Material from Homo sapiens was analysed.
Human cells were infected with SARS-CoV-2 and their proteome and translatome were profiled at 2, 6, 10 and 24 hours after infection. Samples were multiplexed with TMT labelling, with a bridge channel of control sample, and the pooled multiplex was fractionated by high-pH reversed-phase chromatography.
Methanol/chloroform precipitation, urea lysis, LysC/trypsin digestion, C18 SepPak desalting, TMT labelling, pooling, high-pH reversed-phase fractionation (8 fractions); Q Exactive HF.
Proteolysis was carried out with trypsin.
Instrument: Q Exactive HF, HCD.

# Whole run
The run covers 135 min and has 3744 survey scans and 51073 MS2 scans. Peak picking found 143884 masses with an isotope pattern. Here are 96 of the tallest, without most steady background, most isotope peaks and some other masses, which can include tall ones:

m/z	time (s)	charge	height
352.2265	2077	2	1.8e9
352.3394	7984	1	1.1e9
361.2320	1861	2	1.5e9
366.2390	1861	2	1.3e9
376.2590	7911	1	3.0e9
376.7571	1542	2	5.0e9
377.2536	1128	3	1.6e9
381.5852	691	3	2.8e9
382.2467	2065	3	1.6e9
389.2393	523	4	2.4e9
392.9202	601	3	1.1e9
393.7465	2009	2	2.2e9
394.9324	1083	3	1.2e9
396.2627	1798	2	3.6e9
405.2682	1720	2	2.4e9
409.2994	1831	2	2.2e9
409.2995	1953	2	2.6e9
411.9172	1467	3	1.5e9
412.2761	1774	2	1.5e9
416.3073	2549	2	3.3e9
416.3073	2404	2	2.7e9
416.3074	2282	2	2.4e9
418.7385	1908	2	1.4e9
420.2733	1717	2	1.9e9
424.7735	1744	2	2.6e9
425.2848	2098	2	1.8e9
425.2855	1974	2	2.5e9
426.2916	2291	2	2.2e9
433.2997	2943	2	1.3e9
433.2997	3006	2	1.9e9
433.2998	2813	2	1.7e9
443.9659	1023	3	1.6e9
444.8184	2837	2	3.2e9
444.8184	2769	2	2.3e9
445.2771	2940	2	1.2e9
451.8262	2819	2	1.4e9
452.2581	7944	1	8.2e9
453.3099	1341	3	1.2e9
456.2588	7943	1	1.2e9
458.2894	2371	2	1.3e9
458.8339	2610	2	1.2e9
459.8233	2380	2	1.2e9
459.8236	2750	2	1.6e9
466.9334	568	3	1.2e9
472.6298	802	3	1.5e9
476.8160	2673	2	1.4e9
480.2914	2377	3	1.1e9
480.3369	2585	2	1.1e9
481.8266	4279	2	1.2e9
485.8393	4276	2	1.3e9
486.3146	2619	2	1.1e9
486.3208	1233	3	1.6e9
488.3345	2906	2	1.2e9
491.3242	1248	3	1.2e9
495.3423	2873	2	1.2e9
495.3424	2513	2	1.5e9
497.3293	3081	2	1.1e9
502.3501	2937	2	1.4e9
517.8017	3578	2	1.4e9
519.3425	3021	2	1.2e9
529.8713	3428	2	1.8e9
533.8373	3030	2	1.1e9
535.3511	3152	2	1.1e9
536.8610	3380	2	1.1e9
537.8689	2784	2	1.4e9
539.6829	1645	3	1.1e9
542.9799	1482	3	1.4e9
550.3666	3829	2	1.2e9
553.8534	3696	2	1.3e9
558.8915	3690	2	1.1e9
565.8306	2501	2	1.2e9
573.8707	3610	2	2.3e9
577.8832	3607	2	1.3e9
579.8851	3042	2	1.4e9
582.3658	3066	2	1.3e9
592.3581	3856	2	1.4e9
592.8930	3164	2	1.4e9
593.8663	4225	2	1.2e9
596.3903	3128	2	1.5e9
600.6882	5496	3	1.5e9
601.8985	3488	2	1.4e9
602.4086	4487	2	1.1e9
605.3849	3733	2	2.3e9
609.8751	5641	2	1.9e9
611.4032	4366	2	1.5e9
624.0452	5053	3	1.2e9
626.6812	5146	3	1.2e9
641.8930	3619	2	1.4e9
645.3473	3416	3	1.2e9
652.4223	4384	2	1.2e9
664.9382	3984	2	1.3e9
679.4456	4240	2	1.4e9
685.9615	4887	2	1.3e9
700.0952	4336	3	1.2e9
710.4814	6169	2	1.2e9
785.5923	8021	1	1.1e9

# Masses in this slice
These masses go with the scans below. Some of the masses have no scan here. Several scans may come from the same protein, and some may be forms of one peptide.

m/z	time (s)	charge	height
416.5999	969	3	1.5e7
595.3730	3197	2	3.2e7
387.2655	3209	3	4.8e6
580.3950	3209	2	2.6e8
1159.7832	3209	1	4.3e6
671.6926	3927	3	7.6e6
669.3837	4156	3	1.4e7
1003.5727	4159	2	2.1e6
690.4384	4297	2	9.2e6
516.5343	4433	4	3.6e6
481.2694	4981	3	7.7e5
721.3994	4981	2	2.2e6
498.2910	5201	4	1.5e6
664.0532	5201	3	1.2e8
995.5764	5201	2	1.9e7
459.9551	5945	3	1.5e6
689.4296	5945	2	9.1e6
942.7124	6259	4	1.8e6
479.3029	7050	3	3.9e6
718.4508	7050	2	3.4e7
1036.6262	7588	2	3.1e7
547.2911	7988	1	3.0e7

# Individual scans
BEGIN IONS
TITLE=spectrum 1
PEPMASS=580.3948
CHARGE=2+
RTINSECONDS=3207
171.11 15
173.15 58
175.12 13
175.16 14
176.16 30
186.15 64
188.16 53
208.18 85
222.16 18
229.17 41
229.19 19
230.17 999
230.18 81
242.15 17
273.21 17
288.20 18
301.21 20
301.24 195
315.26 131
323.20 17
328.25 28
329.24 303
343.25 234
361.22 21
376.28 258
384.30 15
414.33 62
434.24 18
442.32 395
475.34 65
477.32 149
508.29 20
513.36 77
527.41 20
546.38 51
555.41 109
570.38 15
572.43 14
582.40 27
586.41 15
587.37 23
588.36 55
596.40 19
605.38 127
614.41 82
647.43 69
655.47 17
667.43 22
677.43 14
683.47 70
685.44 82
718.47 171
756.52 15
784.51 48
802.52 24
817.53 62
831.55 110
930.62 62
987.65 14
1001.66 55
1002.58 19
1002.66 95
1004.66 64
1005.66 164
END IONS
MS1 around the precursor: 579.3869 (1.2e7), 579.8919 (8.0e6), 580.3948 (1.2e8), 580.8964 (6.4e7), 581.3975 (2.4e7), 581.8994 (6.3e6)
Match: [TMT6plex]-LVATAVK[TMT6plex] (very strong)
Marked peaks:
376.28	y1
475.34	y2
546.38	y3
647.43	y4
718.47	y5
817.53	y6
343.25	b1
442.32	b2
513.36	b3
614.41	b4
685.44	b5
784.51	b6
596.40	b4-H2O
667.43	b5-H2O
315.26	a1
414.33	a2
586.41	a4
756.52	a6
230.17	tag ion

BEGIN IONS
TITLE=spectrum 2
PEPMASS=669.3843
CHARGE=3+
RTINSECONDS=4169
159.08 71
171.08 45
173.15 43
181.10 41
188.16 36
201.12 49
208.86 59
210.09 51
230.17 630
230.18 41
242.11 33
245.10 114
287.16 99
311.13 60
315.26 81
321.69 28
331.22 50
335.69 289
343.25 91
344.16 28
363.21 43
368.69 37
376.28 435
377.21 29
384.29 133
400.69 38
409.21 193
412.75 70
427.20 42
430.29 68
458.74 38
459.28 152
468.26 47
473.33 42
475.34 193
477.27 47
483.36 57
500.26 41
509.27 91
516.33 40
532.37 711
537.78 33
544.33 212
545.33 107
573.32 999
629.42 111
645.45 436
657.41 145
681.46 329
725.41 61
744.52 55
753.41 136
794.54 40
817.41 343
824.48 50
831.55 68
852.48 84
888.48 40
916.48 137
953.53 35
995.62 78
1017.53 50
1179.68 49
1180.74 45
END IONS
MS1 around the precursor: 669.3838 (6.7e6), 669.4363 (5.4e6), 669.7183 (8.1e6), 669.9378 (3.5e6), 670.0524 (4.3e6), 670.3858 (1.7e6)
Match: [TMT6plex]-TQNPM[Oxidation]VTGTSVLGVK[TMT6plex] (very strong)
Marked peaks:
376.28	y1
475.34	y2
532.37	y3
645.45	y4
744.52	y5
831.55	y6
331.22	b1
459.28	b2
573.32	b3
817.41	b5
916.48	b6
1017.53	b7
753.41	b5-CH4SO
852.48	b6-CH4SO
953.53	b7-CH4SO
545.33	a3
888.48	a6
159.08	int. TG
201.12	int. VT
245.10	int. PM[Oxidation]
344.16	int. PM[Oxidation]V
230.17	tag ion

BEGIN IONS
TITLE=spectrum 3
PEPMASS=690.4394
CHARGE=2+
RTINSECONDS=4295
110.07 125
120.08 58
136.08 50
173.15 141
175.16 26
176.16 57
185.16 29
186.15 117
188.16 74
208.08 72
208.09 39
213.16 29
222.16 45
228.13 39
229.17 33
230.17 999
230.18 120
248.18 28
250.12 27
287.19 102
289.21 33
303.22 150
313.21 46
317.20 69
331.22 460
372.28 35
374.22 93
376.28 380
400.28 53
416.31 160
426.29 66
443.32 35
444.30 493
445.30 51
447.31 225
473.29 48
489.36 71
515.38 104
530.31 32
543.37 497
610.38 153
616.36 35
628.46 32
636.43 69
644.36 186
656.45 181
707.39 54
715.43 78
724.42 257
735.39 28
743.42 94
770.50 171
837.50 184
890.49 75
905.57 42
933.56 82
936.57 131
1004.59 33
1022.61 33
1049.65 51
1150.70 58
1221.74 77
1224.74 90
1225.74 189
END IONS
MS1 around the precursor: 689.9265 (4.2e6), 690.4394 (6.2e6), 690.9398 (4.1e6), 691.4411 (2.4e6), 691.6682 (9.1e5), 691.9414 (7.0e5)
Match: [TMT6plex]-TIVINYAK[TMT6plex] (very strong)
Marked peaks:
376.28	y1
447.31	y2
610.38	y3
724.42	y4
837.50	y5
936.57	y6
1049.65	y7
331.22	b1
444.30	b2
543.37	b3
656.45	b4
770.50	b5
933.56	b6
1004.59	b7
707.39	y4-NH3
426.29	b2-H2O
303.22	a1
416.31	a2
515.38	a3
628.46	a4
905.57	a6
185.16	int. IV-CO
213.16	int. IV
228.13	int. IN
136.08	Y immonium
230.17	tag ion
Likely co-fragmented peptide: [TMT6plex]-SGVGNVFIK[TMT6plex] [z=2] - b2 374.22, b3 473.29, y2 489.36, b4 530.31, y3 636.43, b5 644.36, b6 743.42, b7 890.49

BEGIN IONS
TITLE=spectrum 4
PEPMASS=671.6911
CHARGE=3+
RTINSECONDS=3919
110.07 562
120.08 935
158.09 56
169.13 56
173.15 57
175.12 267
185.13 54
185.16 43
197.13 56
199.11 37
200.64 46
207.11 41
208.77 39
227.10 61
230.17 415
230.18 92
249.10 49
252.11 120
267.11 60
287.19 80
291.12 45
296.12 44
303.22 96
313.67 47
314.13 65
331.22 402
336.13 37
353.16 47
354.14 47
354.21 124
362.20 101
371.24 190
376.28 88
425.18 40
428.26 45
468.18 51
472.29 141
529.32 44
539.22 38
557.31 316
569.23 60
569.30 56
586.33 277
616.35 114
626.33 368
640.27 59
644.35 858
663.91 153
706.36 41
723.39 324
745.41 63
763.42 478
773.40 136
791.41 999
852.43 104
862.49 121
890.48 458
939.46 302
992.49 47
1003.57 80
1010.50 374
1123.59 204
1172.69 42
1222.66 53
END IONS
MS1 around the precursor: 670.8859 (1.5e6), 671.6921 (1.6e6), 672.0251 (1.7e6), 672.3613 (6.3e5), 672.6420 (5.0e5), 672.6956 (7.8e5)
Match: [TMT6plex]-TPESFVLASEHNTPVR (very strong)
Marked peaks:
175.12	y1
371.24	y3
472.29	y4
586.33	y5
723.39	y6
362.20	y6++
852.43	y7
939.46	y8
1010.50	y9
1123.59	y10
1222.66	y11
331.22	b1
557.31	b3
644.35	b4
791.41	b5
890.48	b6
1003.57	b7
158.09	y1-NH3
354.21	y3-NH3
569.30	y5-NH3
706.36	y6-NH3
992.49	y9-H2O
626.33	b4-H2O
773.40	b5-H2O
303.22	a1
529.32	a3
616.35	a4
763.42	a5
862.49	a6
169.13	int. PV-CO
185.13	int. LA
197.13	int. PV
199.11	int. TP
227.10	int. PE
249.10	int. EH-H2O
252.11	int. HN
267.11	int. EH
296.12	int. PES-H2O
314.13	int. PES
336.13	int. SEH-H2O
353.16	int. HNT
354.14	int. SEH
425.18	int. ASEH
468.18	int. SEHN
110.07	H immonium
120.08	F immonium
230.17	tag ion

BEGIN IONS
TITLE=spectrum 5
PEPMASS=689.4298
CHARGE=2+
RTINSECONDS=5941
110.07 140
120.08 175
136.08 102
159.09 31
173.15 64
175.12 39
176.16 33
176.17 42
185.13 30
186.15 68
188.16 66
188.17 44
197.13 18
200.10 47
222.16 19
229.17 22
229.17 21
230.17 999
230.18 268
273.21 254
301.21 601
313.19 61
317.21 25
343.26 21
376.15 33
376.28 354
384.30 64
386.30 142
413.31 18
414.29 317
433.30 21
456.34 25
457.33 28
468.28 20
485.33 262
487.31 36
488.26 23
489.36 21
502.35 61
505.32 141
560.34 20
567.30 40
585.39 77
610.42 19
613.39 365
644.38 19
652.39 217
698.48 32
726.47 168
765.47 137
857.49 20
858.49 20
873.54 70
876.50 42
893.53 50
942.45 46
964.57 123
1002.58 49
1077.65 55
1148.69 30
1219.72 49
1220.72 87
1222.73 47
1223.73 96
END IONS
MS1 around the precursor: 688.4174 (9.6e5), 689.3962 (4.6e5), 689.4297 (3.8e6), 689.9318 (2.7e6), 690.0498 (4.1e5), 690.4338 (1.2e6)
Match: [TMT6plex]-AIAQLFEK[TMT6plex] (very strong)
Marked peaks:
376.28	y1
505.32	y2
652.39	y3
765.47	y4
893.53	y5
964.57	y6
1077.65	y7
301.21	b1
414.29	b2
485.33	b3
613.39	b4
726.47	b5
873.54	b6
1002.58	b7
487.31	y2-H2O
876.50	y5-NH3
273.21	a1
386.30	a2
457.33	a3
585.39	a4
698.48	a5
185.13	int. IA
200.10	int. AQ
313.19	int. IAQ
120.08	F immonium
230.17	tag ion

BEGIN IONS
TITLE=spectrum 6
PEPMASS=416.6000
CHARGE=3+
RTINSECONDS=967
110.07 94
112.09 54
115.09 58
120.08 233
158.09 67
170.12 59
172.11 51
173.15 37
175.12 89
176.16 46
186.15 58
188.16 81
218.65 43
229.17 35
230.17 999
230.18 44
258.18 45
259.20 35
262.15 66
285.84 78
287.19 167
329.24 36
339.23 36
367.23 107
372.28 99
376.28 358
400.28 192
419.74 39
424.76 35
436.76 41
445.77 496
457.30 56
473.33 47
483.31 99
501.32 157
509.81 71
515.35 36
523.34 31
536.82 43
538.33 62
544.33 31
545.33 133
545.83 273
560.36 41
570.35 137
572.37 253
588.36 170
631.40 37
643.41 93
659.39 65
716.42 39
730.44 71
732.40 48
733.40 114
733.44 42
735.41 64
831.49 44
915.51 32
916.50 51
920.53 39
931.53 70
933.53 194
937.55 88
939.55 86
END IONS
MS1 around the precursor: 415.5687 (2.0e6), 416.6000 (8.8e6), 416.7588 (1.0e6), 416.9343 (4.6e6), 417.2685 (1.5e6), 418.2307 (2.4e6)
Match: [TMT6plex]-GLTSAGRK[TMT6plex] (very strong)
Marked peaks:
376.28	y1
424.76	y6++
287.19	b1
400.28	b2
501.32	b3
588.36	b4
659.39	b5
716.42	b6
436.76	b7++
515.35	y2-NH3
258.18	y2-NH3++
572.37	y3-NH3
643.41	y4-NH3
730.44	y5-NH3
831.49	y6-NH3
483.31	b3-H2O
570.35	b4-H2O
259.20	a1
372.28	a2
473.33	a3
560.36	a4
631.40	a5
112.09	R-NH3 immonium
230.17	tag ion

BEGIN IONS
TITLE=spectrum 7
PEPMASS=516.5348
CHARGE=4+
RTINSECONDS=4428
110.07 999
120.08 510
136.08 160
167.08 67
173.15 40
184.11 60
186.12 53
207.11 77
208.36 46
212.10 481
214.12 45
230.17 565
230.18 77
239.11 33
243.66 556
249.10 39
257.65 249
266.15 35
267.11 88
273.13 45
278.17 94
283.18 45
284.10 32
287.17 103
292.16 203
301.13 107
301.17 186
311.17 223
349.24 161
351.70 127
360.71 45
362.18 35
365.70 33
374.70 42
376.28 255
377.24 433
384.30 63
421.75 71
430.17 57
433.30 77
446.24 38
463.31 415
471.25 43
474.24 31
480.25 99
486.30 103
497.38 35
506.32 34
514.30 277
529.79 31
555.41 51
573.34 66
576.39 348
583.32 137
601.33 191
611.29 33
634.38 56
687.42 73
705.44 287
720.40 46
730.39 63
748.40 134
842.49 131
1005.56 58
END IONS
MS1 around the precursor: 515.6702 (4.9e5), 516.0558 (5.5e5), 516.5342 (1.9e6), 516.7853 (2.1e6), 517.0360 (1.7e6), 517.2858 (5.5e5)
Match: [TMT6plex]-FHSFPNVYHELSK[TMT6plex] (very strong)
Marked peaks:
376.28	y1
463.31	y2
576.39	y3
705.44	y4
842.49	y5
421.75	y5++
1005.56	y6
377.24	b1
514.30	b2
257.65	b2++
601.33	b3
301.17	b3++
748.40	b4
374.70	b4++
480.25	b6++
529.79	b7++
687.42	y4-H2O
583.32	b3-H2O
292.16	b3-H2O++
730.39	b4-H2O
365.70	b4-H2O++
471.25	b6-H2O++
349.24	a1
486.30	a2
573.34	a3
720.40	a4
184.11	int. PN-CO
186.12	int. NV-CO
212.10	int. PN
214.12	int. NV
239.11	int. HE-CO
249.10	int. HE-H2O
267.11	int. HE
273.13	int. YH-CO
301.13	int. YH
311.17	int. PNV
430.17	int. YHE
474.24	int. PNVY
611.29	int. PNVYH
110.07	H immonium
120.08	F immonium
136.08	Y immonium
230.17	tag ion

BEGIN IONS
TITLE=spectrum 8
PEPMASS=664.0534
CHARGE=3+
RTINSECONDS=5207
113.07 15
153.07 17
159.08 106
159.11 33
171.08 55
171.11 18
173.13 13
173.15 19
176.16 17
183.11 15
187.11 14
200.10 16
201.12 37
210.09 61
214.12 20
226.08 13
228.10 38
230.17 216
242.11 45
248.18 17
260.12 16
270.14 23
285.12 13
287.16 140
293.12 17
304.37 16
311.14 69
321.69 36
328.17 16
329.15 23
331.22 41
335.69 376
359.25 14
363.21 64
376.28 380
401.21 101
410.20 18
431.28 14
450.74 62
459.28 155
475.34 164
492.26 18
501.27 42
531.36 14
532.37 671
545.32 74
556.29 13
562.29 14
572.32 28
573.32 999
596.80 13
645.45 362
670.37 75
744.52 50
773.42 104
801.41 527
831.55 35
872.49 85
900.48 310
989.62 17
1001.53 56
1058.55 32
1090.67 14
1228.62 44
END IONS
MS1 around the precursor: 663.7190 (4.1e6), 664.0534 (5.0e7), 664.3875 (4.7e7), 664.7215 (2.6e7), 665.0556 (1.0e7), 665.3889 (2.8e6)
Against scan 2, the neutral mass is about 15.99 Da lighter. Shared peaks include that scan's b2, b3, y1, y2, y3, y4, y5 and y6. Shifted by that mass: scan 2's b5 to 801.41, b6 to 900.48, b7 to 1001.53.
Match: [TMT6plex]-TQNPMVTGTSVLGVK[TMT6plex] (very strong)
Marked peaks:
376.28	y1
475.34	y2
532.37	y3
645.45	y4
744.52	y5
831.55	y6
989.62	y8
1090.67	y9
331.22	b1
459.28	b2
573.32	b3
670.37	b4
801.41	b5
900.48	b6
1001.53	b7
1058.55	b8
359.25	y1-NH3
556.29	b3-NH3
1228.62	b10-H2O
431.28	a2
545.32	a3
773.42	a5
872.49	a6
159.08	int. TG
159.11	int. SV-CO
171.11	int. LG
173.13	int. VT-CO
183.11	int. VT-H2O
187.11	int. SV
201.12	int. VT
242.11	int. TGT-H2O
260.12	int. TGT
328.17	int. PMV
230.17	tag ion

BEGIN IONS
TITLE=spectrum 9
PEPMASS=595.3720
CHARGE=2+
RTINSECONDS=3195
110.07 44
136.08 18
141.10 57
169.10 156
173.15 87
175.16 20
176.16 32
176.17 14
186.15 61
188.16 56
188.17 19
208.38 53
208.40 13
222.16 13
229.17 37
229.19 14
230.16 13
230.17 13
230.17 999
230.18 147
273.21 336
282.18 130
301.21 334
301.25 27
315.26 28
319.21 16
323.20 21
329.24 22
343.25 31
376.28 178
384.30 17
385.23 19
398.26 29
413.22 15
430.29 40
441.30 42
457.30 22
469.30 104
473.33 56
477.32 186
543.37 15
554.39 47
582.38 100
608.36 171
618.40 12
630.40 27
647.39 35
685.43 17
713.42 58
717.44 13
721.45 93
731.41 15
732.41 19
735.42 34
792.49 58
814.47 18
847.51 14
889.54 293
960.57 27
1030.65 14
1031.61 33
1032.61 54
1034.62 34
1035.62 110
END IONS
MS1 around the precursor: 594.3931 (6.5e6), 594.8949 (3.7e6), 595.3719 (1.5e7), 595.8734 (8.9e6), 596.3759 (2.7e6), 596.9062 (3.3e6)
Match: [TMT6plex]-APALMTK[TMT6plex] (very strong)
Marked peaks:
376.28	y1
477.32	y2
608.36	y3
721.45	y4
792.49	y5
889.54	y6
301.21	b1
398.26	b2
469.30	b3
582.38	b4
713.42	b5
814.47	b6
273.21	a1
441.30	a3
554.39	a4
685.43	a5
141.10	int. PA-CO
169.10	int. PA
282.18	int. PAL
413.22	int. PALM
230.17	tag ion

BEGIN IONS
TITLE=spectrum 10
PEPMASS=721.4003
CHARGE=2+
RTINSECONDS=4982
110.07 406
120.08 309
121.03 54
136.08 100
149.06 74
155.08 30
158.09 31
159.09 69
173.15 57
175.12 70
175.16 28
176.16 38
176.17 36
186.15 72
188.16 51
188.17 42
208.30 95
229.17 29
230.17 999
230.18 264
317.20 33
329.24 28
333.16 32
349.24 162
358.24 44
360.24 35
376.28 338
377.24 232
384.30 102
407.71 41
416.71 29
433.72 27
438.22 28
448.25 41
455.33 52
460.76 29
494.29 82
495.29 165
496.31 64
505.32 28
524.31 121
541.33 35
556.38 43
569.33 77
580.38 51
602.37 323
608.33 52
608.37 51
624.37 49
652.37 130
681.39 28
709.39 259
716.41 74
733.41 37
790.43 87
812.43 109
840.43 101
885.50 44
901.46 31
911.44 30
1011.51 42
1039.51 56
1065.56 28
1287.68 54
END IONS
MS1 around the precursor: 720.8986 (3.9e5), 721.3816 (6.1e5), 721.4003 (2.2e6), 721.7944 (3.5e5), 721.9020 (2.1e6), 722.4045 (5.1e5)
Match: [TMT6plex]-FFQGMPEK[TMT6plex] (very strong)
Marked peaks:
376.28	y1
505.32	y2
602.37	y3
733.41	y4
790.43	y5
1065.56	y7
377.24	b1
524.31	b2
652.37	b3
709.39	b4
840.43	b5
901.46	y6-NH3
349.24	a1
496.31	a2
624.37	a3
681.39	a4
812.43	a5
333.16	int. FQG
120.08	F immonium
230.17	tag ion

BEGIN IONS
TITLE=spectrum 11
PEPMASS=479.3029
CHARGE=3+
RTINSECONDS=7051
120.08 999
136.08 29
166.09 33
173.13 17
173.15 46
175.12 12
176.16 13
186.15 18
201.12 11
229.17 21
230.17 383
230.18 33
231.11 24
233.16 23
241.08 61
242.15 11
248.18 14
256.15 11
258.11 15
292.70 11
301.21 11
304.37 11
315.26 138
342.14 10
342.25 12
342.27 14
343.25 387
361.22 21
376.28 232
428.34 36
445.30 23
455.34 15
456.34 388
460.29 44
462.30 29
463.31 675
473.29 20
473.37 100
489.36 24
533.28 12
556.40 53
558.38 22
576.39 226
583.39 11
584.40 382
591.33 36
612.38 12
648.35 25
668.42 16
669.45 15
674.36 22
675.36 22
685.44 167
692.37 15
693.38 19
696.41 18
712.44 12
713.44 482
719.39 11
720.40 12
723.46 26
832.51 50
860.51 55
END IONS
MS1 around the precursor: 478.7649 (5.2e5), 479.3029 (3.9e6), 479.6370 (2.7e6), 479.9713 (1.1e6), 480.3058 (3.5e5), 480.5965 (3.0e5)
Match: [TMT6plex]-IIQEFLSK[TMT6plex] (very strong)
Marked peaks:
376.28	y1
463.31	y2
576.39	y3
723.46	y4
343.25	b1
456.34	b2
584.40	b3
713.44	b4
860.51	b5
445.30	y2-H2O
558.38	y3-H2O
696.41	b4-NH3
315.26	a1
428.34	a2
556.40	a3
685.44	a4
832.51	a5
173.13	int. LS-CO
201.12	int. LS
242.15	int. IQ
258.11	int. QE
120.08	F immonium
230.17	tag ion

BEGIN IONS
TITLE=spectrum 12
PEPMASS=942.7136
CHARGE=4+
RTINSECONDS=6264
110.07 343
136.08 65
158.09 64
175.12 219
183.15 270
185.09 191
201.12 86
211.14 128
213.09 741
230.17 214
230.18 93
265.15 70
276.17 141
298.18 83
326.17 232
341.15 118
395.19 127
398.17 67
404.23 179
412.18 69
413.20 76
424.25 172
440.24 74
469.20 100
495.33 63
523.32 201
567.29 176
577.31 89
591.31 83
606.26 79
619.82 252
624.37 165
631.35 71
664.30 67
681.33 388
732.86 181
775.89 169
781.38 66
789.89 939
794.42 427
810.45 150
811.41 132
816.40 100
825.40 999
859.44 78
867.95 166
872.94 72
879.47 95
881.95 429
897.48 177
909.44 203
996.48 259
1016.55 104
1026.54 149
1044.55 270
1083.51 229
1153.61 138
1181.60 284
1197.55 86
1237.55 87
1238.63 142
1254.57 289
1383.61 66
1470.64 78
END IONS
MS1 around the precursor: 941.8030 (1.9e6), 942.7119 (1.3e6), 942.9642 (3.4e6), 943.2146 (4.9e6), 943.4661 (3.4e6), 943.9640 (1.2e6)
Match: [TMT6plex]-GHVTWSFHGPENAIPIPDLSEGNSSDINYQTR (very strong)
Marked peaks:
175.12	y1
276.17	y2
404.23	y3
567.29	y4
681.33	y5
794.42	y6
909.44	y7
996.48	y8
1083.51	y9
1197.55	y10
1254.57	y11
1383.61	y12
1470.64	y13
424.25	b2
523.32	b3
624.37	b4
810.45	b5
897.48	b6
1044.55	b7
1181.60	b8
591.31	b8++
1238.63	b9
619.82	b9++
732.86	b11++
789.89	b12++
825.40	b13++
881.95	b14++
158.09	y1-NH3
664.30	y5-NH3
1237.55	y11-NH3
879.47	b6-H2O
440.24	b6-H2O++
1026.54	b7-H2O
781.38	b12-NH3++
816.40	b13-H2O++
872.94	b14-H2O++
495.33	a3
1016.55	a7
1153.61	a8
183.15	int. IP-CO
185.09	int. PD-CO
201.12	int. VT
211.14	int. IP
213.09	int. PD
326.17	int. IPD
341.15	int. PEN
398.17	int. GPEN
412.18	int. PENA
413.20	int. PDLS
110.07	H immonium
136.08	Y immonium
230.17	tag ion

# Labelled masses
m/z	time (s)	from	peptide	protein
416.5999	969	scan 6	[TMT6plex]-GLTSAGRK[TMT6plex]	RPL15
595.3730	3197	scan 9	[TMT6plex]-APALMTK[TMT6plex]	DHRS4 (or a close relative)
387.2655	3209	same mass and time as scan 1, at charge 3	[TMT6plex]-LVATAVK[TMT6plex]	DHRS4
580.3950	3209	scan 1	[TMT6plex]-LVATAVK[TMT6plex]	DHRS4
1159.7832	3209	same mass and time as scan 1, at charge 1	[TMT6plex]-LVATAVK[TMT6plex]	DHRS4
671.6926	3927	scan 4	[TMT6plex]-TPESFVLASEHNTPVR	PTPN12
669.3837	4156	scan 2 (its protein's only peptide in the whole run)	[TMT6plex]-TQNPM[Oxidation]VTGTSVLGVK[TMT6plex]	PSMB4 (rests on one peptide)
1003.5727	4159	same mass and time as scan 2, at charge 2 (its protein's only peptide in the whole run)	[TMT6plex]-TQNPM[Oxidation]VTGTSVLGVK[TMT6plex]	PSMB4 (rests on one peptide)
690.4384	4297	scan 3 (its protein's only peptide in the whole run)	[TMT6plex]-TIVINYAK[TMT6plex]	EIF2D (rests on one peptide)
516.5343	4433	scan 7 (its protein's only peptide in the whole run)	[TMT6plex]-FHSFPNVYHELSK[TMT6plex]	LYPLAL1 (rests on one peptide)
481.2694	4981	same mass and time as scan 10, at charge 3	[TMT6plex]-FFQGMPEK[TMT6plex]	MSH2
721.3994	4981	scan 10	[TMT6plex]-FFQGMPEK[TMT6plex]	MSH2
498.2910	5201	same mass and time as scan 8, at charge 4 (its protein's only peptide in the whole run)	[TMT6plex]-TQNPMVTGTSVLGVK[TMT6plex]	PSMB4 (rests on one peptide)
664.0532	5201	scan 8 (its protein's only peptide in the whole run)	[TMT6plex]-TQNPMVTGTSVLGVK[TMT6plex]	PSMB4 (rests on one peptide)
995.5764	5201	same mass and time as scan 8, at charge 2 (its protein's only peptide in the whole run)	[TMT6plex]-TQNPMVTGTSVLGVK[TMT6plex]	PSMB4 (rests on one peptide)
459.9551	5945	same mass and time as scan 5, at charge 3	[TMT6plex]-AIAQLFEK[TMT6plex]	PTPN12
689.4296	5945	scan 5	[TMT6plex]-AIAQLFEK[TMT6plex]	PTPN12
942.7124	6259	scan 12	[TMT6plex]-GHVTWSFHGPENAIPIPDLSEGNSSDINYQTR	PTPN12
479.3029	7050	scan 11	[TMT6plex]-IIQEFLSK[TMT6plex]	MSH2
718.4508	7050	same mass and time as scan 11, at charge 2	[TMT6plex]-IIQEFLSK[TMT6plex]	MSH2
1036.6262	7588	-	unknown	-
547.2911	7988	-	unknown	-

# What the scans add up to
- Scans 1 and 9: 2 peptides of Dehydrogenase/reductase SDR family member 4 (DHRS4, Q9BTZ2). These scans cover residues 99-105 and 144-150 of its 278 residues. 1 of the peptides could also come from a close relative.
- Scans 4, 5 and 12: 3 peptides of Tyrosine-protein phosphatase non-receptor type 12 (PTPN12, Q05209). These scans cover residues 289-296, 532-563 and 681-696 of its 780 residues.
- Scans 10 and 11: 2 peptides of DNA mismatch repair protein Msh2 (MSH2, P43246). These scans cover residues 22-29 and 883-890 of its 934 residues.